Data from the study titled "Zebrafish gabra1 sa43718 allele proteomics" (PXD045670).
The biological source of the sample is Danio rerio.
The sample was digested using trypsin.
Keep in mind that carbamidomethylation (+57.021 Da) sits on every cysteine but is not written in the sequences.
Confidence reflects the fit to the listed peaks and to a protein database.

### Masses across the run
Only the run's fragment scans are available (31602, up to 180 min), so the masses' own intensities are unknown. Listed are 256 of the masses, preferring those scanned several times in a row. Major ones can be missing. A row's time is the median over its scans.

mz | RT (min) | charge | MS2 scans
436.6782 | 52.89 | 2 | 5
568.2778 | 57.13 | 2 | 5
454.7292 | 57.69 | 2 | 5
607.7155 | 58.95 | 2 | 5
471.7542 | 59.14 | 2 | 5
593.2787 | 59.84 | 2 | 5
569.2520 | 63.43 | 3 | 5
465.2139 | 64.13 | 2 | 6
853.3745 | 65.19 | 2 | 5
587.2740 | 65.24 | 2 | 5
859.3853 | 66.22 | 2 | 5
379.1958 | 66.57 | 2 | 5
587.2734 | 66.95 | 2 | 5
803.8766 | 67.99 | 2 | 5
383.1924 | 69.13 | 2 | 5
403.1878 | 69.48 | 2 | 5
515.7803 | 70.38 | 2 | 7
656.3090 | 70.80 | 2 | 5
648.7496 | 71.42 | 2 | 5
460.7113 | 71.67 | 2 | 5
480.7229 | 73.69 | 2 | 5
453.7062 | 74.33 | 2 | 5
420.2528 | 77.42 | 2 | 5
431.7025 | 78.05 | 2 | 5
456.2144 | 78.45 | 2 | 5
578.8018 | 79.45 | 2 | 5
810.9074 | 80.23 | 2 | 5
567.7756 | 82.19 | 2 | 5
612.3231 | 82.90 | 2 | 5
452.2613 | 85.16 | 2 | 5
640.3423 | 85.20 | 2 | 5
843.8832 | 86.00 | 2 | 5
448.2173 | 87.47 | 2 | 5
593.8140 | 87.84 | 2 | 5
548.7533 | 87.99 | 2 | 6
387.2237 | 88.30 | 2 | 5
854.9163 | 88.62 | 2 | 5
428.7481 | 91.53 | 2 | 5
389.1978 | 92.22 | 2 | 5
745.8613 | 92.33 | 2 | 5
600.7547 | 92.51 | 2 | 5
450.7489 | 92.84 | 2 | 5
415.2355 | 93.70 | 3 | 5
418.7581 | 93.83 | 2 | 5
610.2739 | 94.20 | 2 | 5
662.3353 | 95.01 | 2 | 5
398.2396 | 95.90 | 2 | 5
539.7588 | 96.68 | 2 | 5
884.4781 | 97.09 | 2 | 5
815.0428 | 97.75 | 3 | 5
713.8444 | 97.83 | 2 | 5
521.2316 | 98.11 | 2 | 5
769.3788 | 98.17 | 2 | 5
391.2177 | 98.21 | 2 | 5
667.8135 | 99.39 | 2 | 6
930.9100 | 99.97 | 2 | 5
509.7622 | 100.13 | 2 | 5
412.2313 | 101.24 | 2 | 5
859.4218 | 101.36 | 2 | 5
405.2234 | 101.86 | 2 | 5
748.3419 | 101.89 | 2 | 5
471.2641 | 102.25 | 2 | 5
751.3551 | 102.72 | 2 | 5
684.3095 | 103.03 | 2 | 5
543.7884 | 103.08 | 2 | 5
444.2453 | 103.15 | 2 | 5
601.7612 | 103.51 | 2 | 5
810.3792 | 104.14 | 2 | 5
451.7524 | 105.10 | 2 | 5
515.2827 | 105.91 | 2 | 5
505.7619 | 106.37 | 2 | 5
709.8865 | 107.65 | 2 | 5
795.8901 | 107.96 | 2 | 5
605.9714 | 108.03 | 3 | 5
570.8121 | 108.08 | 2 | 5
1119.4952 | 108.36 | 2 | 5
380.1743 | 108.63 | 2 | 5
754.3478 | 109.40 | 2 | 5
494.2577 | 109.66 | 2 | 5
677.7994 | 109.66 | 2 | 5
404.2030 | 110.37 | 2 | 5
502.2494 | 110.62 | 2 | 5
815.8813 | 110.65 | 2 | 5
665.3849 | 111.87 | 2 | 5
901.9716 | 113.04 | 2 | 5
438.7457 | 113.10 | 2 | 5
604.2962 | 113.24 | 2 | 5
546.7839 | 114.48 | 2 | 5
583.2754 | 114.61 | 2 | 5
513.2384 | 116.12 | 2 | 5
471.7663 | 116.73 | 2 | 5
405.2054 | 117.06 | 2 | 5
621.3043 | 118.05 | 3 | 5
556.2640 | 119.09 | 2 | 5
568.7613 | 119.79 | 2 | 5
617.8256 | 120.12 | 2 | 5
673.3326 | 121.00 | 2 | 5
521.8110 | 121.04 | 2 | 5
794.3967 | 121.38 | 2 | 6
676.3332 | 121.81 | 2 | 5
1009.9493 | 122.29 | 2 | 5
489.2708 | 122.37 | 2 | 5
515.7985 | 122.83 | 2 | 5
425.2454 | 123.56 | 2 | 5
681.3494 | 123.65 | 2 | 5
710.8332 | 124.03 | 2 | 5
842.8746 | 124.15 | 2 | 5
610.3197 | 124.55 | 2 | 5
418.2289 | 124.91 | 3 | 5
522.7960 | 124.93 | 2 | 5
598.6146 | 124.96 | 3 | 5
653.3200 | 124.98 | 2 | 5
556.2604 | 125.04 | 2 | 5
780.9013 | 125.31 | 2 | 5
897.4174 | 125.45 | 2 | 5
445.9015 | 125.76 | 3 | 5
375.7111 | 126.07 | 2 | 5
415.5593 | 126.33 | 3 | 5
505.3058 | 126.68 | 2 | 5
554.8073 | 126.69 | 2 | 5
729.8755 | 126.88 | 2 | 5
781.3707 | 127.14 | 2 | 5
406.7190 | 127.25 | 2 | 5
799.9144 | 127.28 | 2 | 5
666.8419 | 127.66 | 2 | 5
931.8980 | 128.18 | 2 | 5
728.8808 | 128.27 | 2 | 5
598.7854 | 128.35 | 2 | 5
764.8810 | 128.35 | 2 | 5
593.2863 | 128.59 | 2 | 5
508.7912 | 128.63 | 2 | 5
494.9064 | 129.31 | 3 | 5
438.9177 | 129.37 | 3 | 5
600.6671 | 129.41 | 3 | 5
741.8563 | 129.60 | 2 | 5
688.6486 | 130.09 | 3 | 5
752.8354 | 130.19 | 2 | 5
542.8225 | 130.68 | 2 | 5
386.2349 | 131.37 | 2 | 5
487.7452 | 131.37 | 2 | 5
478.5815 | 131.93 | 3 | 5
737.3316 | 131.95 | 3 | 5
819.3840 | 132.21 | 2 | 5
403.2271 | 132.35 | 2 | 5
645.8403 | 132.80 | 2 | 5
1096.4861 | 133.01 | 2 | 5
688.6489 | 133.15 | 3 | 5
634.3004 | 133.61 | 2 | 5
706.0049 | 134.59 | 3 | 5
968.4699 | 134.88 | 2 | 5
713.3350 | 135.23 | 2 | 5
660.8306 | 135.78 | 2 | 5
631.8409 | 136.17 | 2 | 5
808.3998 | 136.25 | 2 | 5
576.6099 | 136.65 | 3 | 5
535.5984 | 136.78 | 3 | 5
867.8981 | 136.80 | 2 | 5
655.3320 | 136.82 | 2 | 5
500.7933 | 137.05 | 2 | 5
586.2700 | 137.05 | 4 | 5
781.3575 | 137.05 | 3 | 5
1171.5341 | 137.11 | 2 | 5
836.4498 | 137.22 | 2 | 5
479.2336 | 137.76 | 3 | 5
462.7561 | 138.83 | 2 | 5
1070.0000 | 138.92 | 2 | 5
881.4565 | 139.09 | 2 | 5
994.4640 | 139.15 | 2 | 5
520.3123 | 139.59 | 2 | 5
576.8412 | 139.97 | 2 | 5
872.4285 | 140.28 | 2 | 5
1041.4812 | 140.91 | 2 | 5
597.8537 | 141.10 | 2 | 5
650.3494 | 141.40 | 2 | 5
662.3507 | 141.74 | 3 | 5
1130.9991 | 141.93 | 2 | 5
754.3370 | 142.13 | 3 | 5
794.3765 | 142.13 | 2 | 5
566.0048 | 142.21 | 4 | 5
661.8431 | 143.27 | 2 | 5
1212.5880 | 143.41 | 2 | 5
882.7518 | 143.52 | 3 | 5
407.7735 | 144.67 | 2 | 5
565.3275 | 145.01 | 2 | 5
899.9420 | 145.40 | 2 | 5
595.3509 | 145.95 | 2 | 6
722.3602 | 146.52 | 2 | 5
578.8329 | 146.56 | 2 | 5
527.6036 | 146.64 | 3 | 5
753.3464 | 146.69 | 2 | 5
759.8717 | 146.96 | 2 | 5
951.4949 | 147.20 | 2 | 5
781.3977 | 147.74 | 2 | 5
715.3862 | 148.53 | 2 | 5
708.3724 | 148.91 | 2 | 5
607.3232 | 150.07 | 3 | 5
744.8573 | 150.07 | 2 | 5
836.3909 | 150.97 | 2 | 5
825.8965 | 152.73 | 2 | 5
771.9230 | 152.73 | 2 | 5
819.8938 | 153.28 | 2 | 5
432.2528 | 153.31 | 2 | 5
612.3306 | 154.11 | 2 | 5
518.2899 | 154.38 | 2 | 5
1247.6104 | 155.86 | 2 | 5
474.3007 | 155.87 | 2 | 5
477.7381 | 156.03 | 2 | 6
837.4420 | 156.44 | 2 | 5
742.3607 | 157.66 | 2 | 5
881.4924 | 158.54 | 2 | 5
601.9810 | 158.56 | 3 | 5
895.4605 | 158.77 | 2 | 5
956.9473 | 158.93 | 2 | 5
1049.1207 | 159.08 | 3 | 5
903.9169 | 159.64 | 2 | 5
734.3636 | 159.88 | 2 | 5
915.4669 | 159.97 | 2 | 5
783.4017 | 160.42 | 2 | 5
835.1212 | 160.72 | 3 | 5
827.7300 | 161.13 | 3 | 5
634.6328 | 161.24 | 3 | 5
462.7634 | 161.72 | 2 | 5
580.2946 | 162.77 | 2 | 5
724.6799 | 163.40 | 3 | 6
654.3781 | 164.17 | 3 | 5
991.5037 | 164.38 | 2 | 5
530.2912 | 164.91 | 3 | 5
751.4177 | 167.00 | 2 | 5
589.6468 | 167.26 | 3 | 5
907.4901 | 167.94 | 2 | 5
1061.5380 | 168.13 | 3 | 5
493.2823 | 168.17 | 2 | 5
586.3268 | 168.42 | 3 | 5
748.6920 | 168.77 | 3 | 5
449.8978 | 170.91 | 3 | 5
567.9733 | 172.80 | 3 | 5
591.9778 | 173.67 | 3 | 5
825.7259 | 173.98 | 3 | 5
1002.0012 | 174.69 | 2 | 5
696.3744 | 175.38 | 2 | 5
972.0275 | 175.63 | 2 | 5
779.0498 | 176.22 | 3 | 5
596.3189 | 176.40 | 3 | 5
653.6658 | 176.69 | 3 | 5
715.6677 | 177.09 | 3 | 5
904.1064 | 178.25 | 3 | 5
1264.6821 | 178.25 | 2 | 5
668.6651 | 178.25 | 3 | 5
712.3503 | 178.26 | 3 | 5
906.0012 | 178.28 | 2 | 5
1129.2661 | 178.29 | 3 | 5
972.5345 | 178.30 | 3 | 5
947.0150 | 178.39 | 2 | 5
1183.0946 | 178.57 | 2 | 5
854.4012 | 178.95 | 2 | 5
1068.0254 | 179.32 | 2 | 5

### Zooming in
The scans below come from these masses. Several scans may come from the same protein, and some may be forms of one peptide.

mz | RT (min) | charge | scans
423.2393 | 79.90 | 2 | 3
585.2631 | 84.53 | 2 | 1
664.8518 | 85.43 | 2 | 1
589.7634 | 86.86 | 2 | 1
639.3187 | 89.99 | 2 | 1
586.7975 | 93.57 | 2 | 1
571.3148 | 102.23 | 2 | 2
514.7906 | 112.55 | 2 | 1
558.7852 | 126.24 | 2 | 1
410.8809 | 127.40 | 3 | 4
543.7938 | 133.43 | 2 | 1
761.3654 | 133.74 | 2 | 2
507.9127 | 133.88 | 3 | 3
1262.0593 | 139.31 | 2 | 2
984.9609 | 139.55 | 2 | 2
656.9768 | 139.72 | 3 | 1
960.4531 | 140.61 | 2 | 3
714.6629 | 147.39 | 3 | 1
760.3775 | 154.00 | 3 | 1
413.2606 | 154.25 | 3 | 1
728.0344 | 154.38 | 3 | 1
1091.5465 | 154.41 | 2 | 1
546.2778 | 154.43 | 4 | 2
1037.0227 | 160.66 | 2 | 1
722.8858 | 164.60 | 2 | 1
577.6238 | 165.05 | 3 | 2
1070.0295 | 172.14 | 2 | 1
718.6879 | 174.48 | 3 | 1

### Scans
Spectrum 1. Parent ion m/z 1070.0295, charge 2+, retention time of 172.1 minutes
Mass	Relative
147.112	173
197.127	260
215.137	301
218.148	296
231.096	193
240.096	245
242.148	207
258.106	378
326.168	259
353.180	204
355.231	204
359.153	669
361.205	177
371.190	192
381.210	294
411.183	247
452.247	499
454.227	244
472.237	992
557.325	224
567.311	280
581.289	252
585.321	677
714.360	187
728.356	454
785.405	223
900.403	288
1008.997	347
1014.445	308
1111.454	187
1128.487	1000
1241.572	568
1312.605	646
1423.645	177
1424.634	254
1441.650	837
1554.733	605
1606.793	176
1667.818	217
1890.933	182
Annotation:
y1 +K: 147.112
y2 +A: 218.148
y3 +Y: 381.210
y4 +A: 452.247
y5 +E: 581.289
y6 +F: 728.356
y8 +GD: 900.403
y9 +N: 1014.445
y10 +N: 1128.487
y11 +I: 1241.572
y12 +A: 1312.605
y13 +E: 1441.650
y14 +I: 1554.733
y15 +L: 1667.818
b2 +IT: 215.137
b4 +EQ: 472.237
b5 +L: 585.321
y10-NH3: 1111.454
y13-H2O: 1423.645
y13-NH3: 1424.634
b2-H2O: 197.127
b3-H2O: 326.168
b4-H2O: 454.227
b5-H2O: 567.311
a5: 557.325
TE internal: 231.096
EQ-H2O internal: 240.096
QL internal: 242.148
EQ internal: 258.106
EQL-H2O internal: 353.180
QLI internal: 355.231
TEQ internal: 359.153
EQL internal: 371.190
Call: ITEQLIEAINNGDFEAYAK (prob. 0.99)
From: Calcium/calmodulin-dependent protein kinase (CaM kinase) II beta 1 isoform X8 (camk2b1, A0AC58JJN5)

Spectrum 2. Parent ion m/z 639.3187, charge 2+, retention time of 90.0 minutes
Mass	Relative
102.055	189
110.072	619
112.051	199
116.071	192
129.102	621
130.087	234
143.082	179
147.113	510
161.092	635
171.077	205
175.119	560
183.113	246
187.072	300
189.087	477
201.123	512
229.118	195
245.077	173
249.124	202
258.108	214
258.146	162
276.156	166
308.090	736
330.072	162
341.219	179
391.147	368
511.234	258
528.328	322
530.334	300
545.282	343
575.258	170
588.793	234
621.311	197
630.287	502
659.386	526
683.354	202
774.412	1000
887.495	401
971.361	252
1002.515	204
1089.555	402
Annotation:
y1 +K: 147.113
y5: 659.386
y6 +D: 774.412
y7 +I: 887.495
y8 +D: 1002.515
y9 +S: 1089.555
y9^2+: 545.282
y10^2+ +S: 588.793
b2 +TS: 189.087
b4 +SD: 391.147
y1-H2O: 129.102
y1-NH3: 130.087
b2-H2O: 171.077
b3-H2O: 258.108
a2: 161.092
DI-CO internal: 201.123
DI internal: 229.118
DE internal: 245.077
imm. E: 102.055
Call: TSSDIDELNRK (prob. 0.99)
From: Laminin subunit gamma-1 (lamc1, Q1LVF0)

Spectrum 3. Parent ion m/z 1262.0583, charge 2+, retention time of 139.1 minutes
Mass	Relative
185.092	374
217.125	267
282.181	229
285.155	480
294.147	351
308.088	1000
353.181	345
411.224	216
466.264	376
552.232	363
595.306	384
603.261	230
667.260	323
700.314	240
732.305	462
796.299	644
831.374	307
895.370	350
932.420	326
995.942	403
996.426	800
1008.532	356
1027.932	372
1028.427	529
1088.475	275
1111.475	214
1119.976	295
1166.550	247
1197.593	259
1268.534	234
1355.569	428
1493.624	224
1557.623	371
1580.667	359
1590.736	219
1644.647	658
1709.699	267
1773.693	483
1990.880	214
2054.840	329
Annotation:
y2 +M(+15.99)K: 294.147
y4 +EE: 552.232
y5 +D: 667.260
y6 +E: 796.299
y7 +V: 895.370
y8 +T: 996.426
y11 +SNA: 1268.534
y12 +S: 1355.569
y14 +SD: 1557.623
y15 +S: 1644.647
y16 +E: 1773.693
y19 +PAL: 2054.840
y19^2+: 1027.932
y21^2+ +PS: 1119.976
b3 +GNL: 285.155
y5-CH4SO: 603.261
y6-CH4SO: 732.305
y7-CH4SO: 831.374
y8-CH4SO: 932.420
y14-CH4SO: 1493.624
y16-CH4SO: 1709.699
y19-CH4SO: 1990.880
y19-CH4SO^2+: 995.942
y21-NH3^2+: 1111.475
PS internal: 185.092
PAL internal: 282.181
PSPA internal: 353.181
PALE internal: 411.224
PSPAL internal: 466.264
PSPALE internal: 595.306
y19^2+ 13C: 1028.427
Call: GNLPSPALESSDSSNATVEDEEM(+15.99)K (prob. 0.99)
From: Calcium/calmodulin-dependent protein kinase (CaM kinase) II beta 1 isoform X8 (camk2b1, A0AC58JJN5)

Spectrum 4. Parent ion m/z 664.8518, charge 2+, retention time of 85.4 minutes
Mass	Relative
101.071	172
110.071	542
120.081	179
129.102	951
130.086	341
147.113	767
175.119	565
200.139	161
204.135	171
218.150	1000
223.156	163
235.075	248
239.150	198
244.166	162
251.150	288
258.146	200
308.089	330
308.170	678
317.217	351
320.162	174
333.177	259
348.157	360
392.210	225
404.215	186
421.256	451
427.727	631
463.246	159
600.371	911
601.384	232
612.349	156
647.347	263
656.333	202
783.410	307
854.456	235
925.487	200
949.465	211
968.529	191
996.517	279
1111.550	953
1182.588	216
Annotation:
y1 +K: 147.113
y2 +A: 218.150
y3 +D: 333.177
y4 +A: 404.215
b6: 612.349
b8 +GN: 783.410
b8^2+: 392.210
b9 +A: 854.456
b9^2+: 427.727
b10 +A: 925.487
b10^2+: 463.246
b11 +A: 996.517
b12 +D: 1111.550
b13 +A: 1182.588
y1-H2O: 129.102
y1-NH3: 130.086
y2-H2O: 200.139
a11: 968.529
precursor-NH3^2+: 656.333
Call: RAEAALGNAAADAK (prob. 0.99)
From: Laminin subunit gamma-1 (lamc1, Q1LVF0)

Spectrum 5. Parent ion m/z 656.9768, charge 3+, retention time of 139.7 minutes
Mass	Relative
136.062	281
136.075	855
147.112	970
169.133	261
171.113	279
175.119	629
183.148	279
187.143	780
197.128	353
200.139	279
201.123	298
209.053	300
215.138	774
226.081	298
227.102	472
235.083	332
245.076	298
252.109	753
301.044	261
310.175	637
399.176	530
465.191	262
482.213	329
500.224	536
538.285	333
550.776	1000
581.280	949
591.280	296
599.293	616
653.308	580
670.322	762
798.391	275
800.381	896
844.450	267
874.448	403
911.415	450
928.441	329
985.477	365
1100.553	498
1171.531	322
Annotation:
y1 +K: 147.112
y2 +Y: 310.175
y4 +EV: 538.285
y5 +D: 653.308
y6 +F: 800.381
y7 +Q: 928.441
y9 +NE: 1171.531
b2 +NH: 252.109
b3 +F: 399.176
b4 +T: 500.224
b5 +V: 599.293
b6 +A: 670.322
b7 +Q: 798.391
y7-NH3: 911.415
b2-NH3: 235.083
b4-H2O: 482.213
b5-H2O: 581.280
VA internal: 171.113
TV internal: 201.123
DE internal: 245.076
imm. Y: 136.075
Call: NHFTVAQNEQFDEVYK (prob. 0.99)
From: Cytosolic sulfotransferase 2 (sult1st2, Q7ZUS4) (or a close relative)

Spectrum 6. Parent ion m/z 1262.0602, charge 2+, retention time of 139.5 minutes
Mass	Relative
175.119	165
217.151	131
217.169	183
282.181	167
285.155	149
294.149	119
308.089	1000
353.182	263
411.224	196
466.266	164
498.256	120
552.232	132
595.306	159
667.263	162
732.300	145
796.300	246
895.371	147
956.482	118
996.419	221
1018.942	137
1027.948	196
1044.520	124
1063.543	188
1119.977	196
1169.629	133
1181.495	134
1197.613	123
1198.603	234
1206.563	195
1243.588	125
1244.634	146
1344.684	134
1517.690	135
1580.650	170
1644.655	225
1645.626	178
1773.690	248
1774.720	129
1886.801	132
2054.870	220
Same precursor as scan 3 and at about the same time. The peaks in common include that scan's y6, y7, y8, y15, y16, y19, y19^2+ and y21^2+.
Annotation:
y2 +M(+15.99)K: 294.149
y4 +EE: 552.232
y5 +D: 667.263
y6 +E: 796.300
y7 +V: 895.371
y8 +T: 996.419
y10 +NA: 1181.495
y15: 1644.655
y16 +E: 1773.690
y17 +L: 1886.801
y19 +PA: 2054.870
y19^2+: 1027.948
y21^2+ +PS: 1119.977
b3 +GNL: 285.155
y6-CH4SO: 732.300
y15-CH4SO: 1580.650
y19-H2O^2+: 1018.942
PAL internal: 282.181
PSPA internal: 353.182
PALE internal: 411.224
PSPAL internal: 466.266
PALES internal: 498.256
PSPALE internal: 595.306
Call: GNLPSPALESSDSSNATVEDEEM(+15.99)K (prob. 0.99)
From: Calcium/calmodulin-dependent protein kinase (CaM kinase) II beta 1 isoform X8 (camk2b1, A0AC58JJN5)

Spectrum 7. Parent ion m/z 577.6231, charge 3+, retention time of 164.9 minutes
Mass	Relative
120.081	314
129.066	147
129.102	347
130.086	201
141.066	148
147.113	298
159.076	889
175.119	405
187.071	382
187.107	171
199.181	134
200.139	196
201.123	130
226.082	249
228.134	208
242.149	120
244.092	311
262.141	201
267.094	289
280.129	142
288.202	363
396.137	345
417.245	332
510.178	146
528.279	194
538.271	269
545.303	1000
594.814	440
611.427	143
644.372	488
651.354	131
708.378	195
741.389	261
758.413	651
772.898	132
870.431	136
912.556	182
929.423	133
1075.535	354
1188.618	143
Annotation:
y1 +K: 147.113
y2 +D: 262.141
y9: 1075.535
y9^2+: 538.271
y10 +I: 1188.618
y10^2+: 594.814
y11^2+ +L: 651.354
y12^2+ +N: 708.378
y13^2+ +E: 772.898
b2 +DA: 187.071
y1-H2O: 129.102
y1-NH3: 130.086
a2: 159.076
REEL internal: 528.279
Call: DAENLINTAREELDK (prob. 0.99)
From: Laminin subunit gamma-1 (lamc1, Q1LVF0)

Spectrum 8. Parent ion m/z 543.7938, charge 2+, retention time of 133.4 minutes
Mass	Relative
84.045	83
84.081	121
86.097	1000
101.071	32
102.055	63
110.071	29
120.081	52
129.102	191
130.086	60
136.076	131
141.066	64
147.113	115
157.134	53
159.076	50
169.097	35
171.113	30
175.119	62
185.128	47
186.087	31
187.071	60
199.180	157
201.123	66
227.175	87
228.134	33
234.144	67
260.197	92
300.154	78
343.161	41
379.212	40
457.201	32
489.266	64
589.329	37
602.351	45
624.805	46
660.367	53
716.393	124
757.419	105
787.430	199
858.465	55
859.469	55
Annotation:
y1 +K: 147.113
y2 +I: 260.197
y4 +ND: 489.266
y5 +L: 602.351
y6 +N: 716.393
y7 +A: 787.430
b2 +AD: 187.071
b3 +I: 300.154
y1-H2O: 129.102
y1-NH3: 130.086
a2: 159.076
IA-CO internal: 157.134
IA internal: 185.128
AN internal: 186.087
NL internal: 228.134
LND internal: 343.161
NLND internal: 457.201
imm. K-NH3: 84.081
imm. L/I: 86.097
Call: ADIANLNDIK (prob. 0.99)
From: Laminin subunit gamma-1 (lamc1, Q1LVF0)
Looks chimeric with: LITPAVVSER [z=2] - y1 175.119, b2 227.175, y5 589.329, y6 660.367, y7 757.419, y8 858.465

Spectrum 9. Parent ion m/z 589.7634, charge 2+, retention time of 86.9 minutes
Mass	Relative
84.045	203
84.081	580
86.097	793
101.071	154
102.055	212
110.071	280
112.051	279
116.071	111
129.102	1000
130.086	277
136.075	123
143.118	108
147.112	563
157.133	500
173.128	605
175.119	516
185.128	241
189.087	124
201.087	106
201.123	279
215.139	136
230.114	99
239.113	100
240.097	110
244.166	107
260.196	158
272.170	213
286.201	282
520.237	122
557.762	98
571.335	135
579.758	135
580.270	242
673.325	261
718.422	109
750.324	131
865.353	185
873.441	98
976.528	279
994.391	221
Annotation:
y1 +R: 175.119
y4 +TED: 520.237
y6 +TE: 750.324
y7 +D: 865.353
y8 +E: 994.391
b2 +AL: 185.128
a2: 157.133
imm. E-H2O: 84.045
imm. L/I: 86.097
imm. E: 102.055
Call: ALEDTETEDR (prob. 0.99)
From: Coiled-coil domain containing 12 (ccdc12, Q6DC23)

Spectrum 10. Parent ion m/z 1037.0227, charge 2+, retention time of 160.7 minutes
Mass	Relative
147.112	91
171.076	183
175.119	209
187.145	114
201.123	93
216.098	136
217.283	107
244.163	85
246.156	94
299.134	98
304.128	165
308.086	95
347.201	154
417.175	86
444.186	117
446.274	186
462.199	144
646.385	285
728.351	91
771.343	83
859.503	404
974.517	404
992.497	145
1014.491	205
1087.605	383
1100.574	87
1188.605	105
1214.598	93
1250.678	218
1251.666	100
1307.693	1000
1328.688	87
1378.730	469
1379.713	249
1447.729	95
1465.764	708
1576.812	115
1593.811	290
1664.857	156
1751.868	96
Annotation:
y1 +R: 175.119
y2 +A: 246.156
y3 +T: 347.201
y4 +V: 446.274
y6 +SL: 646.385
y8 +NV: 859.503
y9 +D: 974.517
y10 +L: 1087.605
y11 +Y: 1250.678
y12 +G: 1307.693
y13 +A: 1378.730
y14 +S: 1465.764
y15 +Q: 1593.811
y16 +A: 1664.857
y17 +S: 1751.868
y14-H2O: 1447.729
y15-NH3: 1576.812
b3-H2O: 304.128
b5-H2O: 462.199
SL internal: 201.123
QS internal: 216.098
Call: GTYSAQSAGYLDNVSLVTAR (prob. 0.90)
From: Laminin subunit gamma-1 (lamc1, Q1LVF0)

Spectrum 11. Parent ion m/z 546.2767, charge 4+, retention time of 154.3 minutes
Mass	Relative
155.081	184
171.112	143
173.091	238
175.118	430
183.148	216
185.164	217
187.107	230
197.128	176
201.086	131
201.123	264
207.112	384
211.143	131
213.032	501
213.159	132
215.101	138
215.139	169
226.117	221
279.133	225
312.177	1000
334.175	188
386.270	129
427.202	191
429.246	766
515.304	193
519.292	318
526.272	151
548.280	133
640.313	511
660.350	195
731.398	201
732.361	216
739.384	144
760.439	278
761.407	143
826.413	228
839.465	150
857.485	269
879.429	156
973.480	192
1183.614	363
Annotation:
y1 +R: 175.118
y2 +H: 312.177
y3 +D: 427.202
y4 +V: 526.272
y5 +N: 640.313
y6 +V: 739.384
y7 +S: 826.413
y8 +F: 973.480
y10 +PL: 1183.614
FSV internal: 334.175
Call: NNEDVDAIKPLFSVNVDHR (prob. 0.99)
From: Translocon-associated protein subunit delta (ssr4, Q6IQ57)

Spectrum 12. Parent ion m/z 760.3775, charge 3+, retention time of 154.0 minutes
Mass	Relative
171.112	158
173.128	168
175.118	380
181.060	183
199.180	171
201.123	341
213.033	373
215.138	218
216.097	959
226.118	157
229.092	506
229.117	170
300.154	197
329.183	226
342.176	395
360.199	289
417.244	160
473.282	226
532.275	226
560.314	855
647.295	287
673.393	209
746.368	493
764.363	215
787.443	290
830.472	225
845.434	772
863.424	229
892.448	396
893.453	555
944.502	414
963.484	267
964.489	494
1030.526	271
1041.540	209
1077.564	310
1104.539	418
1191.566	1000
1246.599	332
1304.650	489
Annotation:
y1 +R: 175.118
y3 +GQ: 360.199
y4 +L: 473.282
y5 +S: 560.314
y6 +L: 673.393
y7 +N: 787.443
y10 +GGE: 1030.526
y12 +SE: 1246.599
b2 +GL: 171.112
GLE internal: 300.154
Call: GLPTGLEHEVSEGGENLSLGQR (prob. 0.90)
From: Canalicular multispecific organic anion transporter 1 (abcc2, F1DB26)

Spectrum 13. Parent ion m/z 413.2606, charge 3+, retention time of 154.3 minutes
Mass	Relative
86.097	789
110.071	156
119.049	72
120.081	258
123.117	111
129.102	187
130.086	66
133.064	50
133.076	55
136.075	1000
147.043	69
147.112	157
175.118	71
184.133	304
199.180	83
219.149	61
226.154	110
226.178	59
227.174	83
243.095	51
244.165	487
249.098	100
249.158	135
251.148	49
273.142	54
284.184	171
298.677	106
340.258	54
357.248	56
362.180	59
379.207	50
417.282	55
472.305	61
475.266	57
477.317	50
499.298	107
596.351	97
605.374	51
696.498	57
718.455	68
Annotation:
y1 +K: 147.112
y2 +P: 244.165
y3 +L: 357.248
y6 +LLL: 696.498
y7^2+ +H: 417.282
y1-H2O: 129.102
y1-NH3: 130.086
y2-H2O: 226.154
a2: 249.158
LL-CO internal: 199.180
LL internal: 227.174
HL internal: 251.148
LLL internal: 340.258
LQH internal: 379.207
HLLL internal: 477.317
imm. L/I: 86.097
imm. H: 110.071
imm. Y: 136.075
Call: YLQHLLLLPK (prob. 0.99)
From: Solute carrier organic anion transporter family member 5A1b precursor (slco5a1a, A0AB13A775)

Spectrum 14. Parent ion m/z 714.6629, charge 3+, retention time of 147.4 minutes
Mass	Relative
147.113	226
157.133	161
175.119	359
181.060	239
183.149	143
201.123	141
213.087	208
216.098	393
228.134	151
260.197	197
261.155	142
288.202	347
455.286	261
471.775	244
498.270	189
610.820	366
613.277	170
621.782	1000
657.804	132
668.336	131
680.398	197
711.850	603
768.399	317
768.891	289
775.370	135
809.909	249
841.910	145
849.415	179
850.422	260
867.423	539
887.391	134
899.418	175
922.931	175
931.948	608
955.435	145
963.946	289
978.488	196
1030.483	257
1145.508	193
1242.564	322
Annotation:
y1 +R: 175.119
y2 +I: 288.202
y7^2+: 471.775
y9^2+ +YD: 610.820
y10^2+ +D: 668.336
y11^2+ +S: 711.850
y12^2+ +I: 768.399
y13^2+ +M(+15.99): 841.910
y14^2+ +D: 899.418
y15^2+ +E: 963.946
b2 +SQ: 216.098
y13-CH4SO^2+: 809.909
y14-CH4SO^2+: 867.423
y15-CH4SO^2+: 931.948
y15-NH3^2+: 955.435
Call: SQEDM(+15.99)ISDYDRQIQEIR (prob. 0.99)
From: Laminin subunit gamma-1 (lamc1, Q1LVF0)

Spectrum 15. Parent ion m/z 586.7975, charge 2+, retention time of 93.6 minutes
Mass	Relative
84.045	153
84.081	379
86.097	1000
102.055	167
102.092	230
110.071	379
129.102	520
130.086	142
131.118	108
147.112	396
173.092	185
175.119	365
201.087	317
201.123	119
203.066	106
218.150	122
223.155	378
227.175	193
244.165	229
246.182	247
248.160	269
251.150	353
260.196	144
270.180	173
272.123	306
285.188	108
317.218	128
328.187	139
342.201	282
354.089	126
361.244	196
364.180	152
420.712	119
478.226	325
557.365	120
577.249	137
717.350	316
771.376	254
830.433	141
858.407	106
Annotation:
y1 +K: 147.112
y2 +A: 218.150
y8: 717.350
y9 +L: 830.433
b2 +AE: 201.087
b3 +A: 272.123
y1-H2O: 129.102
y1-NH3: 130.086
y2-NH3: 201.123
a2: 173.092
imm. E-H2O: 84.045
imm. K-NH3: 84.081
imm. L/I: 86.097
imm. E: 102.055
Call: AEAALGNAAADAK (prob. 0.99)
From: Laminin subunit gamma-1 (lamc1, Q1LVF0)

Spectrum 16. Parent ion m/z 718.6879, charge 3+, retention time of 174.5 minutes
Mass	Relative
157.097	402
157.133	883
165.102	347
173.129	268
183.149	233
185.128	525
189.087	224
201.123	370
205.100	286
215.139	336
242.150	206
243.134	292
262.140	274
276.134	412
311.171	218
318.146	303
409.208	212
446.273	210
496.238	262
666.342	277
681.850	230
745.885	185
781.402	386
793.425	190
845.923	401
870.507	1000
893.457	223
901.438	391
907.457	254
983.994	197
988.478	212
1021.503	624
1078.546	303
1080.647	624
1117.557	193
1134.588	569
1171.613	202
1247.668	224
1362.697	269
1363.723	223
Annotation:
y2 +DK: 262.140
y3 +F: 409.208
y6 +LRD: 793.425
y7 +N: 907.457
y8 +N: 1021.503
y9 +L: 1134.588
y10 +I: 1247.668
y11 +D: 1362.697
y11^2+: 681.850
y12^2+ +Q: 745.885
y13^2+ +A: 781.402
y14^2+ +E: 845.923
b2 +ST: 189.087
y9-NH3: 1117.557
y15-NH3^2+: 901.438
b3-H2O: 318.146
Call: STFQEAQDILNNLRDFDK (prob. 0.99)
From: Laminin subunit gamma-1 (lamc1, Q1LVF0)
Looks chimeric with: AIGNPLPDIVWLK [z=2] - b2 185.128, b3 242.150, y3 446.273, y7 870.507, y9 1080.647

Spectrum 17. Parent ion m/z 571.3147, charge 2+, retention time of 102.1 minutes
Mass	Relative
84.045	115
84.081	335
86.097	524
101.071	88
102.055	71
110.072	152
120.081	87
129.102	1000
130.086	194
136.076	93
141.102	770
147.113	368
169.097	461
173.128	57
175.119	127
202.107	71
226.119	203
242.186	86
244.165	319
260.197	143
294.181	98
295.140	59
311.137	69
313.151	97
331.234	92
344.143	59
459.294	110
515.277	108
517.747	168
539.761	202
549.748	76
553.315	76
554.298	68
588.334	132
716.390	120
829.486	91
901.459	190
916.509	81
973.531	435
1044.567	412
Annotation:
y1 +K: 147.113
y2 +L: 260.197
y3 +A: 331.234
y4 +Q: 459.294
y5 +E: 588.334
y6 +Q: 716.390
y8 +SL: 916.509
y9 +G: 973.531
y10 +A: 1044.567
b2 +PA: 169.097
b3 +G: 226.119
b4 +S: 313.151
b6 +LQ: 554.298
y1-H2O: 129.102
y1-NH3: 130.086
y2-H2O: 242.186
b4-H2O: 295.140
a2: 141.102
imm. E-H2O: 84.045
imm. K-NH3: 84.081
imm. L/I: 86.097
imm. Q: 101.071
imm. E: 102.055
Call: PAGSLQEQALK (prob. 0.99)
From: Coiled-coil domain containing 12 (ccdc12, Q6DC23)

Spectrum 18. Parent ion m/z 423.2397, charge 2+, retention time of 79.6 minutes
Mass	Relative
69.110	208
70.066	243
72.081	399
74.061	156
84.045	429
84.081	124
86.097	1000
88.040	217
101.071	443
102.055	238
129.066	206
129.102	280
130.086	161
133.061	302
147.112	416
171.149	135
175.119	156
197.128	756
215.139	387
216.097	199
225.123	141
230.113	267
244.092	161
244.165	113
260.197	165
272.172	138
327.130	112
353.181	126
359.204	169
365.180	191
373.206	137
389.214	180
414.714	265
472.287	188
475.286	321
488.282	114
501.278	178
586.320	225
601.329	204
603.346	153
Annotation:
y1 +K: 147.112
y2 +P: 244.165
b2 +TN: 216.097
y1-H2O: 129.102
y1-NH3: 130.086
a1: 74.061
imm. P: 70.066
imm. V: 72.081
imm. K-NH3: 84.081
Call: TNVVTSPK (prob. 0.35)

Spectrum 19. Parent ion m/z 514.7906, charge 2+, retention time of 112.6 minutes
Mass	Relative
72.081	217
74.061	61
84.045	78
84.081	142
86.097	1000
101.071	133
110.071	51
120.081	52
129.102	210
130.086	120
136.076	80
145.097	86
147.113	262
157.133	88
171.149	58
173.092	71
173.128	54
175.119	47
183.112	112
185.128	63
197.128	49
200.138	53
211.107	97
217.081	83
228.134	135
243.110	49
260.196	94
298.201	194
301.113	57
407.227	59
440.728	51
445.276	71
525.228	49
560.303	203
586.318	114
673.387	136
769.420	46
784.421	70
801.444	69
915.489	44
Annotation:
y1 +K: 147.113
y2 +L: 260.196
y4 +NA: 445.276
y5 +D: 560.303
y6 +I: 673.387
y7 +Q: 801.444
y8 +N: 915.489
b2 +LN: 228.134
y1-H2O: 129.102
y1-NH3: 130.086
y7-NH3: 784.421
b2-NH3: 211.107
a2: 200.138
AL-CO internal: 157.133
AL internal: 185.128
NQ internal: 243.110
DNA internal: 301.113
imm. Q-NH3: 84.045
imm. K-NH3: 84.081
imm. L/I: 86.097
imm. Q: 101.071
Call: LNQIDNALK (prob. 0.99)
From: Laminin subunit gamma-1 (lamc1, Q1LVF0)

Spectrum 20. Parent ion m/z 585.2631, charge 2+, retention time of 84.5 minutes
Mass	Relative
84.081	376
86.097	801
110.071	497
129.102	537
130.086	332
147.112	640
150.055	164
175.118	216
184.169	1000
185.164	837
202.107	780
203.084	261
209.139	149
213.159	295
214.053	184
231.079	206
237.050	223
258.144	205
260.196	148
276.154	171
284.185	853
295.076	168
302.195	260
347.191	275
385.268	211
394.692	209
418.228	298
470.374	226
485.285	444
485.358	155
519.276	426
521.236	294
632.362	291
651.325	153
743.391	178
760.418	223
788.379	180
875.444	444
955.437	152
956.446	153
Annotation:
y1 +K: 147.112
y2 +E: 276.154
y3 +A: 347.191
y4 +A: 418.228
y5 +T: 519.276
y6 +L: 632.362
y7 +Q: 760.418
y8 +D: 875.444
b2 +M(+15.99)M(+15.99): 295.076
y1-H2O: 129.102
y1-NH3: 130.086
y2-H2O: 258.144
y7-NH3: 743.391
b2-CH4SO: 231.079
imm. K-NH3: 84.081
imm. L/I: 86.097
Call: M(+15.99)M(+15.99)DQLTAAEK (prob. 0.99)
From: Laminin subunit gamma-1 (lamc1, Q1LVF0)

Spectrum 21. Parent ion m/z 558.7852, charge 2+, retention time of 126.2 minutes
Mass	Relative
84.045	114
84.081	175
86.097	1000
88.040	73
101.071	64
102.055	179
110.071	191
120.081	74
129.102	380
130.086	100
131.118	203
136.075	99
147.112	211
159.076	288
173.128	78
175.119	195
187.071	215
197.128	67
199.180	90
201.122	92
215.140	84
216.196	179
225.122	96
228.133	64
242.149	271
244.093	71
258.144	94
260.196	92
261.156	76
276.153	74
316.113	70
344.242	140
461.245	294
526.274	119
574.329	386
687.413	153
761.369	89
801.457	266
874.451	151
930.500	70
Against scan 7, the neutral mass is about 614.29 Da lighter. The peaks in common include that scan's b2. Moved by the same mass: scan 7's y9 to 461.245 (y4 here), y10 to 574.329 (y5 here).
Annotation:
y1 +R: 175.119
y4 +NTA: 461.245
y5 +I: 574.329
y6 +L: 687.413
y7 +N: 801.457
y8 +E: 930.500
b2 +DA: 187.071
b3 +E: 316.113
a1: 88.040
a2: 159.076
NL internal: 228.133
EN internal: 244.093
imm. E-H2O: 84.045
imm. L/I: 86.097
imm. E: 102.055
Call: DAENLINTAR (prob. 0.99)
From: Laminin subunit gamma-1 (lamc1, Q1LVF0)

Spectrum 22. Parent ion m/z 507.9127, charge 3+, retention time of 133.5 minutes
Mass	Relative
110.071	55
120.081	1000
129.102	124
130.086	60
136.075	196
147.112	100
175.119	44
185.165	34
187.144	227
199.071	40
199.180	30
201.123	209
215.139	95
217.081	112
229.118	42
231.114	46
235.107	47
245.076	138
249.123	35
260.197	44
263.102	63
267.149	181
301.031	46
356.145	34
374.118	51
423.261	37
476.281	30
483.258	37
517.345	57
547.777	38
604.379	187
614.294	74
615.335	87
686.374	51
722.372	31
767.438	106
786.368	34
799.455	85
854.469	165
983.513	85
Annotation:
y1 +K: 147.112
y4 +TLR: 517.345
y5 +S: 604.379
y6 +Y: 767.438
y7 +S: 854.469
y8 +E: 983.513
y10^2+ +DE: 614.294
y1-H2O: 129.102
y1-NH3: 130.086
y8-H2O^2+: 483.258
y9-H2O^2+: 547.777
a2: 267.149
TL-CO internal: 187.144
ES-H2O internal: 199.071
TL internal: 215.139
ES internal: 217.081
FD-CO internal: 235.107
DE internal: 245.076
FD internal: 263.102
DEE internal: 374.118
imm. F: 120.081
imm. Y: 136.075
Call: FFDEESYSTLRK (prob. 0.99)
From: Translocon-associated protein subunit delta (ssr4, Q6IQ57)

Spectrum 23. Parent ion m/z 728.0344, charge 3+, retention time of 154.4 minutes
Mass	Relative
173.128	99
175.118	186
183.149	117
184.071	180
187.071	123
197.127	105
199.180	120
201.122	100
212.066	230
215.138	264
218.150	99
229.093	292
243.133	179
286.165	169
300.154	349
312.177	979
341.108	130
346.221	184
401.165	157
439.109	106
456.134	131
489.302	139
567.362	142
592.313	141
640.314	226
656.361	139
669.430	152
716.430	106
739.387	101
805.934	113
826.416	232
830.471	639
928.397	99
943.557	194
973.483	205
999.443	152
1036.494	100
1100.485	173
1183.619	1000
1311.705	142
The same neutral mass as scan 11, in a different charge state and at about the same time. Shared peaks include scan 11's y1, y2, y5, y6, y7, y8 and y10.
Annotation:
y1 +R: 175.118
y2 +H: 312.177
y5 +NVD: 640.314
y6 +V: 739.387
y7 +S: 826.416
y8 +F: 973.483
y10 +PL: 1183.619
y10^2+: 592.313
y11 +K: 1311.705
y11^2+: 656.361
y14^2+ +DAI: 805.934
b2 +NN: 229.093
b2-NH3: 212.066
b3-NH3: 341.108
b4-NH3: 456.134
DA internal: 187.071
DAI internal: 300.154
DVDA internal: 401.165
Call: NNEDVDAIKPLFSVNVDHR (prob. 0.99)
From: Translocon-associated protein subunit delta (ssr4, Q6IQ57)

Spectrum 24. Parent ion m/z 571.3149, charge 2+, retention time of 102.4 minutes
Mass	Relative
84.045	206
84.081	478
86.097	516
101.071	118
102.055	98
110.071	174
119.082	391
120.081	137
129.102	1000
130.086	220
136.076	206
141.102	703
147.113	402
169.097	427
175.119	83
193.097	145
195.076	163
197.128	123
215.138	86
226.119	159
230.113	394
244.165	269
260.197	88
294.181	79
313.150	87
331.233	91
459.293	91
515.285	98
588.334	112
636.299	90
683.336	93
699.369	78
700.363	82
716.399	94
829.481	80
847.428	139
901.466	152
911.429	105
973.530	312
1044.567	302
The same precursor as scan 17 and at about the same time. Recurring here: scan 17's y1, y2, y3, y4, y5, y6, y9 and y10.
Annotation:
y1 +K: 147.113
y2 +L: 260.197
y3 +A: 331.233
y4 +Q: 459.293
y5 +E: 588.334
y6 +Q: 716.399
y7 +L: 829.481
y9 +GS: 973.530
y10 +A: 1044.567
b2 +PA: 169.097
b3 +G: 226.119
b4 +S: 313.150
b7 +LQE: 683.336
y1-H2O: 129.102
y1-NH3: 130.086
y6-NH3: 699.369
a2: 141.102
imm. E-H2O: 84.045
imm. K-NH3: 84.081
imm. L/I: 86.097
imm. Q: 101.071
imm. E: 102.055
Call: PAGSLQEQALK (prob. 0.99)
From: Coiled-coil domain containing 12 (ccdc12, Q6DC23)

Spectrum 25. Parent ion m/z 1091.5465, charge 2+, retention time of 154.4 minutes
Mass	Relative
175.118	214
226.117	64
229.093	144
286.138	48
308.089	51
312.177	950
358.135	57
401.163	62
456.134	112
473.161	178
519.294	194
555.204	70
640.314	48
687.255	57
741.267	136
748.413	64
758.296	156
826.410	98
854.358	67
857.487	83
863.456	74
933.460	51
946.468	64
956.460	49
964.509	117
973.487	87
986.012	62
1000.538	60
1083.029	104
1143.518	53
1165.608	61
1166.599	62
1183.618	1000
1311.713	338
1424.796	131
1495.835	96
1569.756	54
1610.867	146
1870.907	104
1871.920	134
Same neutral mass as scan 11, in a different charge state and at about the same time. Shared peaks include that scan's y1, y2, y5, y7, y8 and y10.
Annotation:
y1 +R: 175.118
y2 +H: 312.177
y5 +NVD: 640.314
y7 +SV: 826.410
y8 +F: 973.487
y10 +PL: 1183.618
y11 +K: 1311.713
y12 +I: 1424.796
y13 +A: 1495.835
y13^2+: 748.413
y14 +D: 1610.867
b2 +NN: 229.093
b3 +E: 358.135
b4 +D: 473.161
b6 +VD: 687.255
b7 +A: 758.296
b17: 1870.907
y8-NH3: 956.460
y10-H2O: 1165.608
y10-NH3: 1166.599
b4-NH3: 456.134
b5-NH3: 555.204
b7-NH3: 741.267
b8-NH3: 854.358
precursor-NH3^2+: 1083.029
VDA internal: 286.138
DVDA internal: 401.163
b17 13C: 1871.920
Call: NNEDVDAIKPLFSVNVDHR (prob. 0.99)
From: Translocon-associated protein subunit delta (ssr4, Q6IQ57)

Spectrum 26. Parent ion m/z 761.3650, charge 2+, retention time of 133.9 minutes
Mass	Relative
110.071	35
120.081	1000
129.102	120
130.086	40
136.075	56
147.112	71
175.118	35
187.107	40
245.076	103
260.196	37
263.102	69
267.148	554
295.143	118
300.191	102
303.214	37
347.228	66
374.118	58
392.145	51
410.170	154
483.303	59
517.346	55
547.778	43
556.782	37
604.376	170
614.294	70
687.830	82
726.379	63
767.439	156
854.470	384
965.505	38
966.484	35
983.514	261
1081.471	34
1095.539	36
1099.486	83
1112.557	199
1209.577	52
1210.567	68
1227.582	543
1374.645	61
Same neutral mass as scan 22, in a different charge state and at about the same time. Shared peaks include scan 22's y1, y4, y5, y6, y7, y8 and y10^2+.
Annotation:
y1 +K: 147.112
y2 +R: 303.214
y4 +TL: 517.346
y5 +S: 604.376
y6 +Y: 767.439
y7 +S: 854.470
y8 +E: 983.514
y9 +E: 1112.557
y9^2+: 556.782
y10 +D: 1227.582
y10^2+: 614.294
y11 +F: 1374.645
y11^2+: 687.830
b2 +FF: 295.143
b3 +D: 410.170
y1-H2O: 129.102
y1-NH3: 130.086
y8-H2O: 965.505
y8-NH3: 966.484
y9-NH3: 1095.539
y9-H2O^2+: 547.778
y10-H2O: 1209.577
y10-NH3: 1210.567
a2: 267.148
DE internal: 245.076
FD internal: 263.102
DEE internal: 374.118
FDE internal: 392.145
imm. F: 120.081
imm. Y: 136.075
Call: FFDEESYSTLRK (prob. 0.99)
From: Translocon-associated protein subunit delta (ssr4, Q6IQ57)

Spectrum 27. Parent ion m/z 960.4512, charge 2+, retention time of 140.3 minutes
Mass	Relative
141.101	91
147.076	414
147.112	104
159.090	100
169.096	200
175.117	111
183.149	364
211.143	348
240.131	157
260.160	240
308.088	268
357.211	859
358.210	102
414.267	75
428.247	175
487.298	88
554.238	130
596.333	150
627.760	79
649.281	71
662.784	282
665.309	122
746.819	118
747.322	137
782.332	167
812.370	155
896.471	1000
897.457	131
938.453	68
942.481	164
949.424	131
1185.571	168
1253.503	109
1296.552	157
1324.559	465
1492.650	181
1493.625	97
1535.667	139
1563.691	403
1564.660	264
Annotation:
y1 +Q: 147.076
y2 +L: 260.160
y3 +P: 357.211
y4 +A: 428.247
y6 +PA: 596.333
b5: 665.309
b6 +F: 812.370
b7 +H: 949.424
b10 +CSG: 1253.503
b11 +A: 1324.559
b11^2+: 662.784
b13 +PA: 1492.650
b13^2+: 746.819
b14 +A: 1563.691
b14^2+: 782.332
AP-CO internal: 141.101
AP internal: 169.096
PL-CO internal: 183.149
PL internal: 211.143
APA internal: 240.131
imm. W: 159.090
b13^2+ 13C: 747.322
Call: WQNVHFHCSGAPAAPLQ (prob. 0.99)
From: Calcium/calmodulin-dependent protein kinase (CaM kinase) II beta 1 isoform X8 (camk2b1, A0AC58JJN5)

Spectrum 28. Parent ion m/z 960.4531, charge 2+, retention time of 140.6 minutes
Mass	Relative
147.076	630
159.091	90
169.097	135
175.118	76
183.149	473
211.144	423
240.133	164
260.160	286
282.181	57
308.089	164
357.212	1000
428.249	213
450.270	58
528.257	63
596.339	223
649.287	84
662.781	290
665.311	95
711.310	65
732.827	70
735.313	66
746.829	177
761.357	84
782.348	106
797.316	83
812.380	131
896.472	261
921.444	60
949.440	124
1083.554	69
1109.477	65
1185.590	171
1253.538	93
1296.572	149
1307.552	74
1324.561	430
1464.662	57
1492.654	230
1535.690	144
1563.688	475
The same precursor as scan 27 and at about the same time. The peaks in common include that scan's b13^2+, b14, b14^2+, y1, y2, y3, y4 and y6.
Annotation:
y1 +Q: 147.076
y2 +L: 260.160
y3 +P: 357.212
y4 +A: 428.249
y6 +PA: 596.339
b4: 528.257
b5 +H: 665.311
b6 +F: 812.380
b7 +H: 949.440
b8 +C: 1109.477
b11 +SGA: 1324.561
b11^2+: 662.781
b12^2+ +P: 711.310
b13 +A: 1492.654
b13^2+: 746.829
b14 +A: 1563.688
b14^2+: 782.348
a7: 921.444
a11: 1296.572
a13: 1464.662
a14: 1535.690
AP internal: 169.097
PL-CO internal: 183.149
PL internal: 211.144
APA internal: 240.133
APL internal: 282.181
PAAPL internal: 450.270
imm. W: 159.091
Call: WQNVHFHCSGAPAAPLQ (prob. 0.99)
From: Calcium/calmodulin-dependent protein kinase (CaM kinase) II beta 1 isoform X8 (camk2b1, A0AC58JJN5)

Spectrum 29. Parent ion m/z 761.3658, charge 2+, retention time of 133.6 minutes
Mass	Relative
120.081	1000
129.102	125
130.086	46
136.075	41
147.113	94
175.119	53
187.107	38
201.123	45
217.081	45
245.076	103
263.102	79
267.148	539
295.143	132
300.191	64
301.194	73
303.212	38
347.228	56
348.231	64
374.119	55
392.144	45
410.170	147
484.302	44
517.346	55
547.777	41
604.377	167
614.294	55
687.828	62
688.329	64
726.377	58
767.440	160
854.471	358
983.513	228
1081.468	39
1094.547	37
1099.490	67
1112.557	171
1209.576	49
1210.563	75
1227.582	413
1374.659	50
The same neutral mass as scan 22, at another charge and at about the same time. The peaks in common include scan 22's y1, y4, y5, y6, y7, y8 and y10^2+.
Annotation:
y1 +K: 147.113
y2 +R: 303.212
y4 +TL: 517.346
y5 +S: 604.377
y6 +Y: 767.440
y7 +S: 854.471
y8 +E: 983.513
y9 +E: 1112.557
y10 +D: 1227.582
y10^2+: 614.294
y11 +F: 1374.659
y11^2+: 687.828
b2 +FF: 295.143
b3 +D: 410.170
y1-H2O: 129.102
y1-NH3: 130.086
y9-H2O: 1094.547
y9-H2O^2+: 547.777
y10-H2O: 1209.576
y10-NH3: 1210.563
a2: 267.148
ES internal: 217.081
DE internal: 245.076
FD internal: 263.102
DEE internal: 374.119
FDE internal: 392.144
imm. F: 120.081
imm. Y: 136.075
y11^2+ 13C: 688.329
Call: FFDEESYSTLRK (prob. 0.99)
From: Translocon-associated protein subunit delta (ssr4, Q6IQ57)

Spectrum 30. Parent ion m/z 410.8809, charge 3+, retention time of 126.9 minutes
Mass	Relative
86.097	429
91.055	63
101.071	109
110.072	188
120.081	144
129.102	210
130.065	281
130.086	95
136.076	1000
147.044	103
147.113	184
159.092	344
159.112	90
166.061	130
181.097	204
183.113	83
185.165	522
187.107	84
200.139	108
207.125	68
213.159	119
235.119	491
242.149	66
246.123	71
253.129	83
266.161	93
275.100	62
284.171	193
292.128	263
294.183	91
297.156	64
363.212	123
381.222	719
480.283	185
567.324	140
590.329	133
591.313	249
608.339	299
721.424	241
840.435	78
Annotation:
y1 +K: 147.113
y2 +H: 284.171
y3 +P: 381.222
y5 +SV: 567.324
y7 +SW: 840.435
b2 +YQ: 292.128
y1-H2O: 129.102
y1-NH3: 130.086
y2-H2O: 266.161
y3-H2O: 363.212
b2-NH3: 275.100
imm. Q: 101.071
imm. H: 110.072
imm. Y: 136.076
imm. W: 159.092
Call: YQVSWSVPHK (prob. 0.99)
From: Translocon-associated protein subunit delta (ssr4, Q6IQ57)

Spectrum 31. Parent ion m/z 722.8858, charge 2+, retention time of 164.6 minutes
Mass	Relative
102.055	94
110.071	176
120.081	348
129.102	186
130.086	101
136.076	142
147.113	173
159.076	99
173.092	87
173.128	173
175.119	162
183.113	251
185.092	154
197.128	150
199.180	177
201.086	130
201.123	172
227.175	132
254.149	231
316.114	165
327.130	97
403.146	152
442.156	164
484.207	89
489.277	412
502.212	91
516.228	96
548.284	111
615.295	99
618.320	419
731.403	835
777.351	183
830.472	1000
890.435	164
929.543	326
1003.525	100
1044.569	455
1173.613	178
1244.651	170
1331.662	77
Annotation:
y1 +R: 175.119
y5: 489.277
y6 +E: 618.320
y7 +L: 731.403
y8 +V: 830.472
y9 +V: 929.543
y10 +D: 1044.569
y11 +E: 1173.613
y12 +A: 1244.651
y13 +S: 1331.662
b2 +LS: 201.123
b5 +AED: 516.228
b6 +V: 615.295
b2-H2O: 183.113
b3-H2O: 254.149
a2: 173.128
SA internal: 159.076
AE-CO internal: 173.092
AE internal: 201.086
AED internal: 316.114
SAED internal: 403.146
imm. E: 102.055
Call: LSAEDVVLEGSGLR (prob. 0.99)
From: Laminin subunit gamma-1 (lamc1, Q1LVF0)

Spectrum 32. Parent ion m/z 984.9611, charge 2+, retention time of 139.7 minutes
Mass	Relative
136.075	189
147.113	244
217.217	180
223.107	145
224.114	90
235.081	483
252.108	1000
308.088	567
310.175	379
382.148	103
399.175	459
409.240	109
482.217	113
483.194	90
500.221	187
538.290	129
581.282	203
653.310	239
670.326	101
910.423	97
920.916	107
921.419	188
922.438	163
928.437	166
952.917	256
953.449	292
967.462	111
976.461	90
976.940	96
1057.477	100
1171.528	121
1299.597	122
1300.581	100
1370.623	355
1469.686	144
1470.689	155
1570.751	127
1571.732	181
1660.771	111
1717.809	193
The same neutral mass as scan 5, in a different charge state and at about the same time. The peaks in common include that scan's b4, b6, y1, y2, y4, y5, y7 and y9.
Annotation:
y1 +K: 147.113
y2 +Y: 310.175
y3 +V: 409.240
y4 +E: 538.290
y5 +D: 653.310
y7 +QF: 928.437
y8 +E: 1057.477
y9 +N: 1171.528
y10 +Q: 1299.597
y11 +A: 1370.623
y12 +V: 1469.686
y13 +T: 1570.751
y14 +F: 1717.809
b2 +NH: 252.108
b3 +F: 399.175
b4 +T: 500.221
b6 +VA: 670.326
y7-H2O: 910.423
b2-NH3: 235.081
b3-NH3: 382.148
b4-H2O: 482.217
b4-NH3: 483.194
b5-H2O: 581.282
a2: 224.114
precursor-NH3^2+: 976.461
imm. Y: 136.075
y12 13C: 1470.689
Call: NHFTVAQNEQFDEVYK (prob. 0.99)
From: Cytosolic sulfotransferase 2 (sult1st2, Q7ZUS4) (or a close relative)

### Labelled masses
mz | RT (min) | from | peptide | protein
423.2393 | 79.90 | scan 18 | TNVVTSPK (only a guess) | -
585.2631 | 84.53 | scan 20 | M(+15.99)M(+15.99)DQLTAAEK | lamc1
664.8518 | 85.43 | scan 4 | RAEAALGNAAADAK | lamc1
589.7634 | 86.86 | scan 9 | ALEDTETEDR | ccdc12
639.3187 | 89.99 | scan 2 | TSSDIDELNRK | lamc1
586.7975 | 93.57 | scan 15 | AEAALGNAAADAK | lamc1
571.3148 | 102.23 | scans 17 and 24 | PAGSLQEQALK | ccdc12
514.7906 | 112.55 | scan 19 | LNQIDNALK | lamc1
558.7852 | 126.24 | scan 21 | DAENLINTAR | lamc1
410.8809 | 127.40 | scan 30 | YQVSWSVPHK | ssr4
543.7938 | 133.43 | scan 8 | ADIANLNDIK | lamc1
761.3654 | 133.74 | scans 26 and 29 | FFDEESYSTLRK | ssr4
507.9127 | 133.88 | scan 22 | FFDEESYSTLRK | ssr4
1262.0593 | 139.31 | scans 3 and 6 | GNLPSPALESSDSSNATVEDEEM(+15.99)K | camk2b1
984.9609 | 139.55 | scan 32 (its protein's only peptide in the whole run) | NHFTVAQNEQFDEVYK | sult1st2 (or a close relative) (rests on one peptide)
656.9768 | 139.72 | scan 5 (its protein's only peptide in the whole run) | NHFTVAQNEQFDEVYK | sult1st2 (or a close relative) (rests on one peptide)
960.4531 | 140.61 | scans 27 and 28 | WQNVHFHCSGAPAAPLQ | camk2b1
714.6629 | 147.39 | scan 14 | SQEDM(+15.99)ISDYDRQIQEIR | lamc1
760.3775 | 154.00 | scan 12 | GLPTGLEHEVSEGGENLSLGQR | abcc2
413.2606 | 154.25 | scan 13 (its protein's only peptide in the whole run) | YLQHLLLLPK | slco5a1a (rests on one peptide)
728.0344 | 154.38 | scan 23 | NNEDVDAIKPLFSVNVDHR | ssr4
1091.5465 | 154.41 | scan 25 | NNEDVDAIKPLFSVNVDHR | ssr4
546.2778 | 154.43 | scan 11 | NNEDVDAIKPLFSVNVDHR | ssr4
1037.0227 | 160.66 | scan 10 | GTYSAQSAGYLDNVSLVTAR | lamc1
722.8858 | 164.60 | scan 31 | LSAEDVVLEGSGLR | lamc1
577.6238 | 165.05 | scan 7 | DAENLINTAREELDK | lamc1
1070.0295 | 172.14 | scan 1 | ITEQLIEAINNGDFEAYAK | camk2b1
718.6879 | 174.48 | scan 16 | STFQEAQDILNNLRDFDK | lamc1

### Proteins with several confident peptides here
- Scans 1, 3, 6, 27 and 28: 3 peptides of Calcium/calmodulin-dependent protein kinase (CaM kinase) II beta 1 isoform X8 (camk2b1, A0AC58JJN5). These scans cover residues 386-409, 553-571 and 662-678 of its 678 residues.
- Scans 2, 4, 7, 8, 10, 14, 15, 16, 19, 20, 21 and 31: 12 peptides of Laminin subunit gamma-1 (lamc1, Q1LVF0). These scans cover residues 574-587, 642-661, 1124-1138, 1209-1219, 1342-1359, 1391-1404, 1448-1457, 1519-1527 and 1551-1577 of its 1593 residues.
- Scans 9, 17 and 24: 2 peptides of Coiled-coil domain containing 12 (ccdc12, Q6DC23). These scans cover residues 4-14 and 42-51 of its 163 residues.
- Scans 11, 22, 23, 25, 26, 29 and 30: 3 peptides of Translocon-associated protein subunit delta (ssr4, Q6IQ57). These scans cover residues 81-90, 101-112 and 116-134 of its 168 residues.